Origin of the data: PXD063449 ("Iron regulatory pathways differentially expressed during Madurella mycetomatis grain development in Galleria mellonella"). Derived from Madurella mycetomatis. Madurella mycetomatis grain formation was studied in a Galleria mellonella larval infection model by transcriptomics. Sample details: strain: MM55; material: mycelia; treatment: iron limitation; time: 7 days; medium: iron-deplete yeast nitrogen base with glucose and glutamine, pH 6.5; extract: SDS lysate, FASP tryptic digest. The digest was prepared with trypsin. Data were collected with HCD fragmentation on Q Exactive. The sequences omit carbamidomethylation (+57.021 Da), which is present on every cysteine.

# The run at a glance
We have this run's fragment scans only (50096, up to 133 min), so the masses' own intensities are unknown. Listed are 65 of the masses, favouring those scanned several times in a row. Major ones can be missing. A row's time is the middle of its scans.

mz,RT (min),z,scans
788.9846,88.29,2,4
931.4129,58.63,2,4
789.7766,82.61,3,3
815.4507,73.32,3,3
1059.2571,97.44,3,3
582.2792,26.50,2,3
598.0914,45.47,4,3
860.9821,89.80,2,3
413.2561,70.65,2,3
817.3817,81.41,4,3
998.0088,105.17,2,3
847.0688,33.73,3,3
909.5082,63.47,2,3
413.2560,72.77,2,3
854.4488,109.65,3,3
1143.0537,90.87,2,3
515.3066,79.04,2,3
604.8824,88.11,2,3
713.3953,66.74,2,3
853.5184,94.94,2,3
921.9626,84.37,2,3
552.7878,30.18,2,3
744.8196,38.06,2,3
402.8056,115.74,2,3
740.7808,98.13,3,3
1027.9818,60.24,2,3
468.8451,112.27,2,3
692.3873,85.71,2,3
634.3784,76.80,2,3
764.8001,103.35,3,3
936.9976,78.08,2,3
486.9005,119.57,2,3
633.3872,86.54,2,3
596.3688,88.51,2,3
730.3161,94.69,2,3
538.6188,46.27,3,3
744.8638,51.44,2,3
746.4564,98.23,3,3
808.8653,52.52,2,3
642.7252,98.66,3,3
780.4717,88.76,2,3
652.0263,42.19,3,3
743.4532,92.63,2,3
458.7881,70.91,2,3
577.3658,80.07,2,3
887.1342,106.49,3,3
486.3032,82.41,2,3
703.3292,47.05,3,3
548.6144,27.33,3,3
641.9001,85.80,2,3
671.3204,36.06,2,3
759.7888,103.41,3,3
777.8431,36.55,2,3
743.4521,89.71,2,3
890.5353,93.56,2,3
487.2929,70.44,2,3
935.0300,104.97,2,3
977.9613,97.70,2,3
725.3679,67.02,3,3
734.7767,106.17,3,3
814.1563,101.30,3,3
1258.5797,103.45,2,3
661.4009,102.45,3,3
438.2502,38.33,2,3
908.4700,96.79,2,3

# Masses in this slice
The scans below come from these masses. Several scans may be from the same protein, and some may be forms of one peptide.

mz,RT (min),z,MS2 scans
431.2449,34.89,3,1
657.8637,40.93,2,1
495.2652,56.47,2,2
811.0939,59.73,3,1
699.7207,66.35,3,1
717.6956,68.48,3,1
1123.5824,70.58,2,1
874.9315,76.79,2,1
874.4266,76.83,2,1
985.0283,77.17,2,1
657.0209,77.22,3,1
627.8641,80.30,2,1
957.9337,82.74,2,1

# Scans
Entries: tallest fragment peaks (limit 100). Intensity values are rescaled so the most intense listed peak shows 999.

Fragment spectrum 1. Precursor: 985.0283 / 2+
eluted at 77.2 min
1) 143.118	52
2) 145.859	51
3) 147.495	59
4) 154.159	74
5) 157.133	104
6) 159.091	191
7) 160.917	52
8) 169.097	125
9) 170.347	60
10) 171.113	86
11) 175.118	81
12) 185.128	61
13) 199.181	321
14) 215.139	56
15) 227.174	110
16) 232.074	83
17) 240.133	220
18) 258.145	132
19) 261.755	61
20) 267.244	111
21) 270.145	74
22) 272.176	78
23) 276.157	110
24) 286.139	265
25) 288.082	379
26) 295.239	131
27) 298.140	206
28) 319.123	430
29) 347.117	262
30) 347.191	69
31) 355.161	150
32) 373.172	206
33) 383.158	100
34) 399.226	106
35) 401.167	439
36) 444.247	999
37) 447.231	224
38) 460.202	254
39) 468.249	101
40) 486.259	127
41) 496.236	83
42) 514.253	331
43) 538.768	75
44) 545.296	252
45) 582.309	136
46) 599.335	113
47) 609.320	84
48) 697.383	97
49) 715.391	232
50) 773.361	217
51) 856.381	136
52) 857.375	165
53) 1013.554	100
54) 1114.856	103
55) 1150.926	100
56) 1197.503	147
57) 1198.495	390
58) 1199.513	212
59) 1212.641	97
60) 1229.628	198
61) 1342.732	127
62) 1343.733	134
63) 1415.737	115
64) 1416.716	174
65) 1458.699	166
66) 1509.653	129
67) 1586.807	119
Assigned peaks: 444.247 y4, 401.167 int. IDDG, 288.082 int. DDG, 514.253 b5, 199.181 a2, 286.139 int. DGI, 545.296 y5, 715.391 y7, 298.140 int. PAE, 1229.628 y12, 1343.733 y13 isotope, 258.145 y2-H2O, 1342.732 y13, 486.259 a5, 276.157 y2, 227.174 b2, 399.226 int. DGIL, 1013.554 y10, 697.383 y7-H2O, 609.320 b6-H2O, 496.236 b5-H2O, 270.145 int. TPA, 347.191 y3
Match: LIDDGILTDLNAGLTPAEK, probability 0.99

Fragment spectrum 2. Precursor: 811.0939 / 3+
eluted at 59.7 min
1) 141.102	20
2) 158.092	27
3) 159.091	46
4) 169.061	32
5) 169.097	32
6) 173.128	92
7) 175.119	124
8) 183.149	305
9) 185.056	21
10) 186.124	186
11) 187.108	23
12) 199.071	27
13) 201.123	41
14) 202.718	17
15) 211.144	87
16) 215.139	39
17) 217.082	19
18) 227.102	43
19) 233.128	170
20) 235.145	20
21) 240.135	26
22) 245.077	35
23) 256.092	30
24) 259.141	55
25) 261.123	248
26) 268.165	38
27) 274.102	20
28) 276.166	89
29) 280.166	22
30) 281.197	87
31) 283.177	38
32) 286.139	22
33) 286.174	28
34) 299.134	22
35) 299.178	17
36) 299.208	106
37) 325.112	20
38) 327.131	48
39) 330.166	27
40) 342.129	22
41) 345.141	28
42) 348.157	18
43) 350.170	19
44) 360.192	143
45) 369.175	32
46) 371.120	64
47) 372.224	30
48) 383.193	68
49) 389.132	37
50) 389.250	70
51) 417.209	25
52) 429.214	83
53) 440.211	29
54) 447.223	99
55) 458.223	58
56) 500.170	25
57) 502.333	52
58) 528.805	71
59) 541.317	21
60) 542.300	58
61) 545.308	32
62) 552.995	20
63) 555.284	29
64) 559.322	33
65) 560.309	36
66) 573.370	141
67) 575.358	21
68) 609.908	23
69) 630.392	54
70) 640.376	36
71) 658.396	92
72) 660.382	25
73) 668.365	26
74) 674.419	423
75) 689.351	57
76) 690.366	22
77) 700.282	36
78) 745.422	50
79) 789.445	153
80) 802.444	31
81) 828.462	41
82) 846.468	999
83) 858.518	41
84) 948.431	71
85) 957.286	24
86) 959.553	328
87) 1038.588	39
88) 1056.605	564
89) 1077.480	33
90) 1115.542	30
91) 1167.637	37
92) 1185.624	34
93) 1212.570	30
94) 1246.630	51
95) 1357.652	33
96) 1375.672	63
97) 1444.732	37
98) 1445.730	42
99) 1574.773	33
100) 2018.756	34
Assigned peaks: 846.468 y8, 1056.605 y10, 674.419 y6, 959.553 y9, 183.149 int. IP-CO, 261.123 int. PY, 186.124 b2, 233.128 int. PY-CO, 789.445 y7, 360.192 int. PYV, 573.370 y5, 175.119 y1, 299.208 b3, 447.223 int. PYVS, 658.396 b6, 173.128 int. SI-CO, 276.166 y2, 211.144 int. IP, 281.197 b3-H2O, 528.805 y10++, 389.250 y3, 383.193 int. PIGD, 1375.672 b13, 542.300 b5-NH3, 689.351 int. PYVSIE, 259.141 y2-NH3, 502.333 y4, 1246.630 b12, 745.422 b7, 227.102 int. EP, 1445.730 y14 isotope, 201.123 int. SI, 828.462 y8-H2O, 1038.588 y10-H2O, 215.139 int. IT, 268.165 int. PIG, 1444.732 y14, 389.132 int. EGSD, 1167.637 y11-H2O, 560.309 int. PYVSI, 640.376 b6-H2O, 245.077 int. DE, 1357.652 b13-H2O, 559.322 b5, 169.097 b2-NH3, 256.092 int. EGS-H2O, 372.224 y3-NH3, 286.174 int. TAL, 345.141 int. GDTA, 158.092 y1-NH3, 330.166 int. SIE, 199.071 int. DT-H2O, 187.108 int. VS, 286.139 int. IGD, 280.166 b5++, 342.129 int. DEP, 541.317 b5-H2O, 141.102 b3-H2O++, 274.102 int. EGS, 217.082 int. DT, 350.170 int. YVS
Match: GKIPYVSIEGSDEPIGDTALITR, probability 0.99

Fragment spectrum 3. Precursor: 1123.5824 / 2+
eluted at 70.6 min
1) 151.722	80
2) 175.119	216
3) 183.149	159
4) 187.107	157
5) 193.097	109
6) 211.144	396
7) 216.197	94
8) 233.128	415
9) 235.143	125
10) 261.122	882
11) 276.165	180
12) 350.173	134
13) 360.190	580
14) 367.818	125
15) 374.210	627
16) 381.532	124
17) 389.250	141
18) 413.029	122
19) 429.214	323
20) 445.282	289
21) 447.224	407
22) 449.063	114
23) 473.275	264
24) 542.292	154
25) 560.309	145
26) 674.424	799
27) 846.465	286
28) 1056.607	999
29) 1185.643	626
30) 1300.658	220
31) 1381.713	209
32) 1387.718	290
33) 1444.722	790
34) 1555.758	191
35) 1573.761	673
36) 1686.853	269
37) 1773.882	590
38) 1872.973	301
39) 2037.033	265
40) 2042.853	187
Against scan 2, the neutral mass is about 185.11 Da lighter. Recurring here: that scan's y1, y2, y3, y6, y8, y10 and y14. Moved by the same mass: scan 2's b5 to 374.210 (b3 here), b6 to 473.275 (b4 here), b7 to 560.309 (b5 here).
Assigned peaks: 1056.607 y10, 261.122 int. PY, 674.424 y6, 1444.722 y14, 1573.761 y15, 374.210 b3, 1185.643 y11, 1773.882 y17, 360.190 int. PYV, 233.128 int. PY-CO, 447.224 int. PYVS, 211.144 b2, 1872.973 y18, 1387.718 y13, 445.282 a4, 846.465 y8, 1686.853 y16, 473.275 b4, 1300.658 y12, 175.119 y1, 1555.758 y15-H2O, 276.165 y2, 183.149 a2, 187.107 int. VS, 542.292 b5-H2O, 560.309 b5, 389.250 y3, 350.173 int. YVS
Match: IPYVSIEGSDEPIGDTALITR, probability 0.99

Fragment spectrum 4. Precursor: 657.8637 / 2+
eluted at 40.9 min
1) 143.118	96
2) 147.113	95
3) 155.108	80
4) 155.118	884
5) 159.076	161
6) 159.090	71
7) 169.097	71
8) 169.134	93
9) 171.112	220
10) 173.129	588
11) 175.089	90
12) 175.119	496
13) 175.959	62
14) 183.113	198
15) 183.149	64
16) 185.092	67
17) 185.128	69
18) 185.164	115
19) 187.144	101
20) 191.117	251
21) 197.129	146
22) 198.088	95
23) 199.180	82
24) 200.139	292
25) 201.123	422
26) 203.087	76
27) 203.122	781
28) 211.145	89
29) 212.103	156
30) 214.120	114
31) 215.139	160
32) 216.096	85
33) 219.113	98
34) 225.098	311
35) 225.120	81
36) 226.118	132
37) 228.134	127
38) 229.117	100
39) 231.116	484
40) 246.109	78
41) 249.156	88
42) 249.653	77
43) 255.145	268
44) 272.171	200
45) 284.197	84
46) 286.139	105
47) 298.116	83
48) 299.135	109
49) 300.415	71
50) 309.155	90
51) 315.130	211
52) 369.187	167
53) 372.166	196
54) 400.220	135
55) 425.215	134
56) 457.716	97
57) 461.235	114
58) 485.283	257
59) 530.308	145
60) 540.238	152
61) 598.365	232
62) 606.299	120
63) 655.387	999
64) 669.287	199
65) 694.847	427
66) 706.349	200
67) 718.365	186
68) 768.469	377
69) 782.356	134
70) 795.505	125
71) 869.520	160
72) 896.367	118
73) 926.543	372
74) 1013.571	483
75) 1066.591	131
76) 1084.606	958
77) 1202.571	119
Assigned peaks: 655.387 y6, 1084.606 y11, 203.122 a2, 175.119 y1, 231.116 b2, 1013.571 y10, 768.469 y7, 926.543 y9, 255.145 y2-NH3, 485.283 y4, 598.365 y5, 171.112 int. LG, 272.171 y2, 369.187 y3-NH3, 159.076 int. AS, 215.139 int. TL, 869.520 y8, 212.103 int. NP, 197.129 int. TL-H2O, 1066.591 y11-H2O, 214.120 int. VN, 187.144 int. TL-CO, 143.118 int. LG-CO, 198.088 int. ASG-H2O, 216.096 int. ASG, 284.197 int. LGL, 246.109 int. SGT
Match: VMASGTLGLVNPR, probability 0.99

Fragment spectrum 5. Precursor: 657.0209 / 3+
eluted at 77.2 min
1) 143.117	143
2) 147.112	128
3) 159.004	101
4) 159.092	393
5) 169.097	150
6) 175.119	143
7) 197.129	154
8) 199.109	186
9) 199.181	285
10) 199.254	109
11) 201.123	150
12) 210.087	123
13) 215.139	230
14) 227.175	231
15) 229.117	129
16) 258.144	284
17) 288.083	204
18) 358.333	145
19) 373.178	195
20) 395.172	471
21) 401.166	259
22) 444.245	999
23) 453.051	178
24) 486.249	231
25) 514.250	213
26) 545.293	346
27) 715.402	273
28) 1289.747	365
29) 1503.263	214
Same neutral mass as scan 1, in a different charge state and at about the same time. Shared peaks include scan 1's b2, b5, y4, y5 and y7.
Assigned peaks: 444.245 y4, 545.293 y5, 199.181 a2, 258.144 y2-H2O, 715.402 y7, 401.166 int. IDDG, 227.175 b2, 514.250 b5, 288.083 int. DDG, 147.112 y1
Match: LIDDGILTDLNAGLTPAEK, probability 0.90

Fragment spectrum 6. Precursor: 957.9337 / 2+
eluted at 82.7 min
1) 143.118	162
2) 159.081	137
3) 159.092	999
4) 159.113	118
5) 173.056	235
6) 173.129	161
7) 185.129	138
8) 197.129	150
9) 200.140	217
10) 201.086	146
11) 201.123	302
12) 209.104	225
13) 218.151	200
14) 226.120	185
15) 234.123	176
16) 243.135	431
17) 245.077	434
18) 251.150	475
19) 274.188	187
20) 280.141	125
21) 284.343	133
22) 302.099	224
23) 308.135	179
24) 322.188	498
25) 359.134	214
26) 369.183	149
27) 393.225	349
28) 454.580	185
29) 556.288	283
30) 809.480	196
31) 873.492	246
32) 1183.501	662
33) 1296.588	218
Assigned peaks: 159.092 Imm-W, 1183.501 b10, 322.188 b3, 251.150 b2, 245.077 int. DE, 243.135 y2-H2O, 393.225 b4, 556.288 b5, 173.056 int. GD, 209.104 int. HA, 302.099 int. GDE, 1296.588 b11, 359.134 int. WGD, 280.141 int. HAA
Match: IHAAYFSDYDIWGDEL, probability 0.90

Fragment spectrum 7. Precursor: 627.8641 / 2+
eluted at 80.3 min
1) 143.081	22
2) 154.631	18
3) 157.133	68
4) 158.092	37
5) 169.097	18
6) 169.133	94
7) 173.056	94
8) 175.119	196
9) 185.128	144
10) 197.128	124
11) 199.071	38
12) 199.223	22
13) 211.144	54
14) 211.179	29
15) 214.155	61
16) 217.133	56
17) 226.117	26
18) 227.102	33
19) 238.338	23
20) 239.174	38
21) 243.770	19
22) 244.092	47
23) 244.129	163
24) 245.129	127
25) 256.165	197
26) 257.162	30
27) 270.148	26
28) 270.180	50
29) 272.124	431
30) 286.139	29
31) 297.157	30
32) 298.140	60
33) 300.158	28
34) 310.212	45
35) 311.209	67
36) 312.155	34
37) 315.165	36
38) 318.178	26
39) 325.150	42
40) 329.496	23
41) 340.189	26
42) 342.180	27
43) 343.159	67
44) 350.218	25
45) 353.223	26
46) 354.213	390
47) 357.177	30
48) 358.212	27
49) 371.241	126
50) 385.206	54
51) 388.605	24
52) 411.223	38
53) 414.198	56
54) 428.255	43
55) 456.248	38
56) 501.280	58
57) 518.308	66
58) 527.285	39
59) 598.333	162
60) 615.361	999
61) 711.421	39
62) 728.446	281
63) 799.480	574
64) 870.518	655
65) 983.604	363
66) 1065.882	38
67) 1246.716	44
Assigned peaks: 615.361 y5, 870.518 y8, 799.480 y7, 272.124 b3, 354.213 y3-NH3, 983.604 y9, 728.446 y6, 256.165 int. LAA, 175.119 y1, 244.129 a3, 598.333 y5-NH3, 185.128 int. LA, 245.129 int. PF, 371.241 y3, 197.128 int. PV, 173.056 b2, 169.133 int. PV-CO, 157.133 int. LA-CO, 518.308 y4, 501.280 y4-NH3, 217.133 int. PF-CO, 211.144 int. LP, 385.206 b4, 270.180 int. GVL, 711.421 y6-NH3, 527.285 b6, 456.248 b5, 158.092 y1-NH3, 257.162 y2-NH3, 342.180 int. PFP, 358.212 int. LPF, 143.081 int. AA
Match: DGVLAALPFPVR, probability 0.99

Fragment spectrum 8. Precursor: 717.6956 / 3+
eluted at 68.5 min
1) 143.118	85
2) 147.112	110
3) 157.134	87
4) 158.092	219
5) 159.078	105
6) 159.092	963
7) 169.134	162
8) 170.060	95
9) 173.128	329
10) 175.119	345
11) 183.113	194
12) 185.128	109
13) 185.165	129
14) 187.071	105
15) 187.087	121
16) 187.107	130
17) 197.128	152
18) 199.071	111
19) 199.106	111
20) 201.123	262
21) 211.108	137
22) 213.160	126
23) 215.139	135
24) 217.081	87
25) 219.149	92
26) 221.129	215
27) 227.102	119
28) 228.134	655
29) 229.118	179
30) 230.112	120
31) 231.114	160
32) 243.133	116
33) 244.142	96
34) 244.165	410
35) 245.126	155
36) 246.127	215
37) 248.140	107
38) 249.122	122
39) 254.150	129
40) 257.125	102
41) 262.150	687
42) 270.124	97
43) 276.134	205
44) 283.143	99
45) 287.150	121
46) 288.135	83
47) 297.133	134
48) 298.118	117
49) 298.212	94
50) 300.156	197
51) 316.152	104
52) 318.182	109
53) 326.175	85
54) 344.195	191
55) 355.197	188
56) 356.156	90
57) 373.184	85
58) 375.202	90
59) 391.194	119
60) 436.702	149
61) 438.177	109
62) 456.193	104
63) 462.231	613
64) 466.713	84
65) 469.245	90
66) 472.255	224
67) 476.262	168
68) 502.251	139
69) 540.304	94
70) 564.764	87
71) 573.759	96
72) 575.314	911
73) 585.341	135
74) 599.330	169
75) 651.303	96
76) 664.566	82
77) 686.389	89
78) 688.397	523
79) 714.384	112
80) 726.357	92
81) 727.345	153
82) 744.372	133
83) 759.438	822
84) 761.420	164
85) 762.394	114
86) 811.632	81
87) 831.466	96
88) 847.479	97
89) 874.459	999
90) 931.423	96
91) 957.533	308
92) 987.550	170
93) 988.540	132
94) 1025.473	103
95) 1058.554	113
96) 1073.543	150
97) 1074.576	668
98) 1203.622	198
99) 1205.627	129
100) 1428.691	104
Assigned peaks: 874.459 y8, 159.092 Imm-W, 575.314 y5, 759.438 y7, 262.150 y2, 1074.576 y10, 462.231 y4, 688.397 y6, 175.119 y1, 173.128 int. SL-CO, 201.123 int. SL, 158.092 y1-NH3, 276.134 b2, 1203.622 y11, 300.156 int. LDA, 183.113 int. SL-H2O, 229.118 int. LD, 987.550 y9, 245.126 y2-NH3, 744.372 b6-H2O, 391.194 y3, 199.071 int. ES-H2O, 185.128 int. AL, 248.140 a2, 187.071 int. DA, 159.078 int. DA-CO, 316.152 int. SLD, 270.124 int. TW-H2O, 244.142 y2-H2O, 573.759 b9-H2O++, 931.423 b7-NH3, 298.212 int. ALL, 157.134 int. AL-CO, 217.081 int. ES, 373.184 y3-H2O, 288.135 int. TW
Match: QFKQETWESLDALLAESR, probability 0.99

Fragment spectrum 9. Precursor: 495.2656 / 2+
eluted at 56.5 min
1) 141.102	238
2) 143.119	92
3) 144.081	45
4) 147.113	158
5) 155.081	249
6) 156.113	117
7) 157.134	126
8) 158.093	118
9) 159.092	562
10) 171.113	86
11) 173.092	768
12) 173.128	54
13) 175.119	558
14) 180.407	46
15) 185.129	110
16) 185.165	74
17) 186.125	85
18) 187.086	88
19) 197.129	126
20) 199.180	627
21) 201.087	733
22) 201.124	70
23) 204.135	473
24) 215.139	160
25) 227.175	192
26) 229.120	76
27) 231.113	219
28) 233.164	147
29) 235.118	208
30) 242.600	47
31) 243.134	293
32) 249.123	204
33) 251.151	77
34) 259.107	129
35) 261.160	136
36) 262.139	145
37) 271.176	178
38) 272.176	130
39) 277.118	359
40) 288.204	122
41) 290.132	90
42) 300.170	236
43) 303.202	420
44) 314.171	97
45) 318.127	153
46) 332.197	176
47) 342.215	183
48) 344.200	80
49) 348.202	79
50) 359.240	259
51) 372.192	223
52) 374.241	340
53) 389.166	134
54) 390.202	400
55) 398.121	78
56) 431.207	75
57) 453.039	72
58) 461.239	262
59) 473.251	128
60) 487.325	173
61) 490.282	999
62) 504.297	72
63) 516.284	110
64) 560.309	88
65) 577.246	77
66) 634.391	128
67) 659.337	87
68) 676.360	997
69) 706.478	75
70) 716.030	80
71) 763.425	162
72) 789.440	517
Assigned peaks: nothing assigned
Match: no confident match

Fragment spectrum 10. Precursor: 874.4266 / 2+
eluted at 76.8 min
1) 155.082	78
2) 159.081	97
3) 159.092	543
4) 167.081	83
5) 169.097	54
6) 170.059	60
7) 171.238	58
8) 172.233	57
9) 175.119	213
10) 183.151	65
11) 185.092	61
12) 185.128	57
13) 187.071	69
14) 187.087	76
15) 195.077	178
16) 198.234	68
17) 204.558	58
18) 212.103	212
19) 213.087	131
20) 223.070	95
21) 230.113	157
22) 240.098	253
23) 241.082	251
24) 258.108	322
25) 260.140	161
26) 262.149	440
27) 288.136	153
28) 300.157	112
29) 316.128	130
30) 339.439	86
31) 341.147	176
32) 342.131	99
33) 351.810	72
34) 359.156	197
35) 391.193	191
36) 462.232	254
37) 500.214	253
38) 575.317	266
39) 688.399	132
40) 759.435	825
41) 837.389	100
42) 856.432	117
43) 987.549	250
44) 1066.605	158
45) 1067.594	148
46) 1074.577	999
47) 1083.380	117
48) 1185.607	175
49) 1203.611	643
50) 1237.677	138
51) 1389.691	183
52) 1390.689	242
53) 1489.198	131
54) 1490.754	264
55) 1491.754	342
Relative to scan 8, the neutral mass is about 403.23 Da lighter. Shared peaks include scan 8's y3, y4, y5, y6, y7, y9, y10 and y11.
Assigned peaks: 1074.577 y10, 759.435 y7, 1203.611 y11, 159.092 Imm-W, 262.149 y2, 1491.754 y13 isotope, 258.108 b2, 575.317 y5, 1490.754 y13, 462.232 y4, 240.098 b2-H2O, 241.082 b2-NH3, 987.549 y9, 1390.689 y12 isotope, 175.119 y1, 359.156 b3, 391.193 y3, 1389.691 y12, 341.147 b3-H2O, 1185.607 y11-H2O, 260.140 int. TW-CO, 230.113 a2, 288.136 int. TW, 688.399 y6, 316.128 int. WE, 300.157 int. LDA, 342.131 b3-NH3, 187.071 int. DA, 185.128 int. AL
Match: QETWESLDALLAESR, probability 0.99

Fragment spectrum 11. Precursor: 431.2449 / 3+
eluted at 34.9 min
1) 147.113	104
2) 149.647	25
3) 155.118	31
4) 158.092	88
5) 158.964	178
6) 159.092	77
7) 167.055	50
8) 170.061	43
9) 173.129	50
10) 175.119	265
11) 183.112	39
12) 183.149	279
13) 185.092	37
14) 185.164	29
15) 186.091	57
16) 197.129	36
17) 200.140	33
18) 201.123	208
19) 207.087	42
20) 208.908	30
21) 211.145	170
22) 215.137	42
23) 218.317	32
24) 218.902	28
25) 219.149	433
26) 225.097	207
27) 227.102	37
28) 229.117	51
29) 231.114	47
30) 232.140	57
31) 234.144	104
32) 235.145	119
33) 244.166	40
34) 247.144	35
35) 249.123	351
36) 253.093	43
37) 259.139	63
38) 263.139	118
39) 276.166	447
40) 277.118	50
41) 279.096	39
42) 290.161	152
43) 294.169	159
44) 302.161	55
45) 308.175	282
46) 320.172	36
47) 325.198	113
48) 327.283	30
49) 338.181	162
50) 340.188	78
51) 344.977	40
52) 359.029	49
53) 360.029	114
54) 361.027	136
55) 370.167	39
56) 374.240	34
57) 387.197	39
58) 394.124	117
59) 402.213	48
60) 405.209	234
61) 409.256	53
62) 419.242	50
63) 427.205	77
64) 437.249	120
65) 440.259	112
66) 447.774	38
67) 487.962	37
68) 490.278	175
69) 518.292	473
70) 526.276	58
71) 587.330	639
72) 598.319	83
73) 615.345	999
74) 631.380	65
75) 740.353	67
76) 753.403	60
Assigned peaks: nothing assigned
Match: unidentified

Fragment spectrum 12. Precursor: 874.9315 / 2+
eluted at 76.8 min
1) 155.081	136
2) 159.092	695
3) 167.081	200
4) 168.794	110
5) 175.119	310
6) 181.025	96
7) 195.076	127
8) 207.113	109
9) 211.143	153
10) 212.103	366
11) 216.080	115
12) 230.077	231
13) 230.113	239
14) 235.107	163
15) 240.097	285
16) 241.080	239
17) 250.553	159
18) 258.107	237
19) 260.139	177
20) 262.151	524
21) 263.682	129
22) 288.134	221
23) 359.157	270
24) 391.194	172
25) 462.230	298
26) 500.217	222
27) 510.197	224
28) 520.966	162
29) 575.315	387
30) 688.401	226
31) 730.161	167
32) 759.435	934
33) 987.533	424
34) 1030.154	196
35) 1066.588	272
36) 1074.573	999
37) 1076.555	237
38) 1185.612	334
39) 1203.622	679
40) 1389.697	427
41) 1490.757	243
Assigned peaks: 1074.573 y10, 759.435 y7, 159.092 Imm-W, 1203.622 y11, 262.151 y2, 1389.697 y12, 987.533 y9, 575.315 y5, 1185.612 y11-H2O, 175.119 y1, 462.230 y4, 240.097 b2-H2O, 359.157 b3, 1490.757 y13, 241.080 b2-NH3, 230.113 a2, 258.107 b2, 688.401 y6, 288.134 int. TW, 260.139 int. TW-CO, 391.194 y3
Match: QETWESLDALLAESR picked at isotope +1, probability 0.99

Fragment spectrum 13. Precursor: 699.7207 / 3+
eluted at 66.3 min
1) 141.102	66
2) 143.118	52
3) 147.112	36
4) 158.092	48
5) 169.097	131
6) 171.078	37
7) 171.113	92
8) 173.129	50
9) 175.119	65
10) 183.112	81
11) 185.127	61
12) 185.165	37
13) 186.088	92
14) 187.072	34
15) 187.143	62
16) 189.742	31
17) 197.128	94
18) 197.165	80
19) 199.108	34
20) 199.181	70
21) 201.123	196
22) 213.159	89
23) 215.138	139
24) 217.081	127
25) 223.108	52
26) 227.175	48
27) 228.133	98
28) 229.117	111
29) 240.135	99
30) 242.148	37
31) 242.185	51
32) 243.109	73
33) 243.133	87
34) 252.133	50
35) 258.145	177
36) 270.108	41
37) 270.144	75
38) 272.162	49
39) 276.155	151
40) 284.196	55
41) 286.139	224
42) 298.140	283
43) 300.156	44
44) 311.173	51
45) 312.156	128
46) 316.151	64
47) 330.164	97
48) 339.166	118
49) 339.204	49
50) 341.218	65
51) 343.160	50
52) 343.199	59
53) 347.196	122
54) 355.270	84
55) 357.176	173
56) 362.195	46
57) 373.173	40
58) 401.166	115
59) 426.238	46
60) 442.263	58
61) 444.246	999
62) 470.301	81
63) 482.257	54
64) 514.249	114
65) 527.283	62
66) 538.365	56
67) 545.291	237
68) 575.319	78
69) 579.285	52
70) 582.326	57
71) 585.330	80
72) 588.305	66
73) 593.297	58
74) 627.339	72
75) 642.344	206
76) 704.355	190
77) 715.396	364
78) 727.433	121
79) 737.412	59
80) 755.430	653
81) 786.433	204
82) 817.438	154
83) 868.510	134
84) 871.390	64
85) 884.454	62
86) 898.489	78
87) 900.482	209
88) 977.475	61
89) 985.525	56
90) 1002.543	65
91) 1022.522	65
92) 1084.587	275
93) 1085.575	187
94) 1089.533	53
Relative to scan 1, this peptide measures about 128.10 Da heavier. Shared peaks include that scan's y2, y3, y4, y5 and y7. Moved by the same mass: that scan's b2 to 355.270 (b3 here), b5 to 642.344 (b6 here).
Assigned peaks: 444.246 y4, 755.430 b7, 715.396 y7, 298.140 int. PAE, 1084.587 b10, 545.291 y5, 286.139 int. DGI, 900.482 y9, 642.344 b6, 786.433 y8, 201.123 int. ID-CO, 258.145 y2-H2O, 276.155 y2, 215.138 int. LT, 868.510 b8, 169.097 int. PA, 217.081 int. TD, 347.196 y3, 727.433 a7, 401.166 int. IDDG, 229.117 int. ID, 228.133 int. LN, 330.164 y3-NH3, 197.128 int. LT-H2O, 171.113 int. GI, 186.088 int. NA, 355.270 b3, 470.301 b4, 585.330 b5, 270.144 int. TPA, 243.109 int. NAG, 199.181 int. LI-CO, 141.102 int. PA-CO, 187.143 int. LT-CO, 527.283 y5-H2O, 343.199 int. AGLT, 737.412 b7-H2O, 284.196 int. GIL, 143.118 int. GI-CO, 242.185 b2, 252.133 int. TPA-H2O, 343.160 int. DLN, 272.162 int. GLT, 227.175 int. LI, 158.092 int. NA-CO, 426.238 y4-H2O, 242.148 int. AGL, 147.112 y1, 199.108 int. TP
Match: KLIDDGILTDLNAGLTPAEK, probability 0.99

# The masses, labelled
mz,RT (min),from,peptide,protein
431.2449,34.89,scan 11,not assigned,-
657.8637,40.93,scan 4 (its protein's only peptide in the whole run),VMASGTLGLVNPR,Cupin type-2 domain-containing protein (A0A175WD02) (rests on one peptide)
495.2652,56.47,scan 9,not assigned,-
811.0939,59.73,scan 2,GKIPYVSIEGSDEPIGDTALITR,Failed axon connections (A0A175W463)
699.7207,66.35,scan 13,KLIDDGILTDLNAGLTPAEK,Failed axon connections (A0A175W463)
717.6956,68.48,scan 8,QFKQETWESLDALLAESR,Failed axon connections (A0A175W463)
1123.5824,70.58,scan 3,IPYVSIEGSDEPIGDTALITR,Failed axon connections (A0A175W463)
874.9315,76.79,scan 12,QETWESLDALLAESR picked at isotope +1,Failed axon connections (A0A175W463)
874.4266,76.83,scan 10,QETWESLDALLAESR,Failed axon connections (A0A175W463)
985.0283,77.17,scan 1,LIDDGILTDLNAGLTPAEK,Failed axon connections (A0A175W463)
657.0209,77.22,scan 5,LIDDGILTDLNAGLTPAEK,Failed axon connections (A0A175W463)
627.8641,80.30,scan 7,DGVLAALPFPVR,Failed axon connections (A0A175W463)
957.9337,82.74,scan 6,IHAAYFSDYDIWGDEL,Failed axon connections (A0A175W463)

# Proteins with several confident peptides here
- Scans 1, 2, 3, 5, 6, 7, 8, 10, 12 and 13: 8 peptides of Failed axon connections (MMYC01_206376, A0A175W463). These scans cover residues 56-98, 130-141, 171-188 and 248-263 of its 263 residues.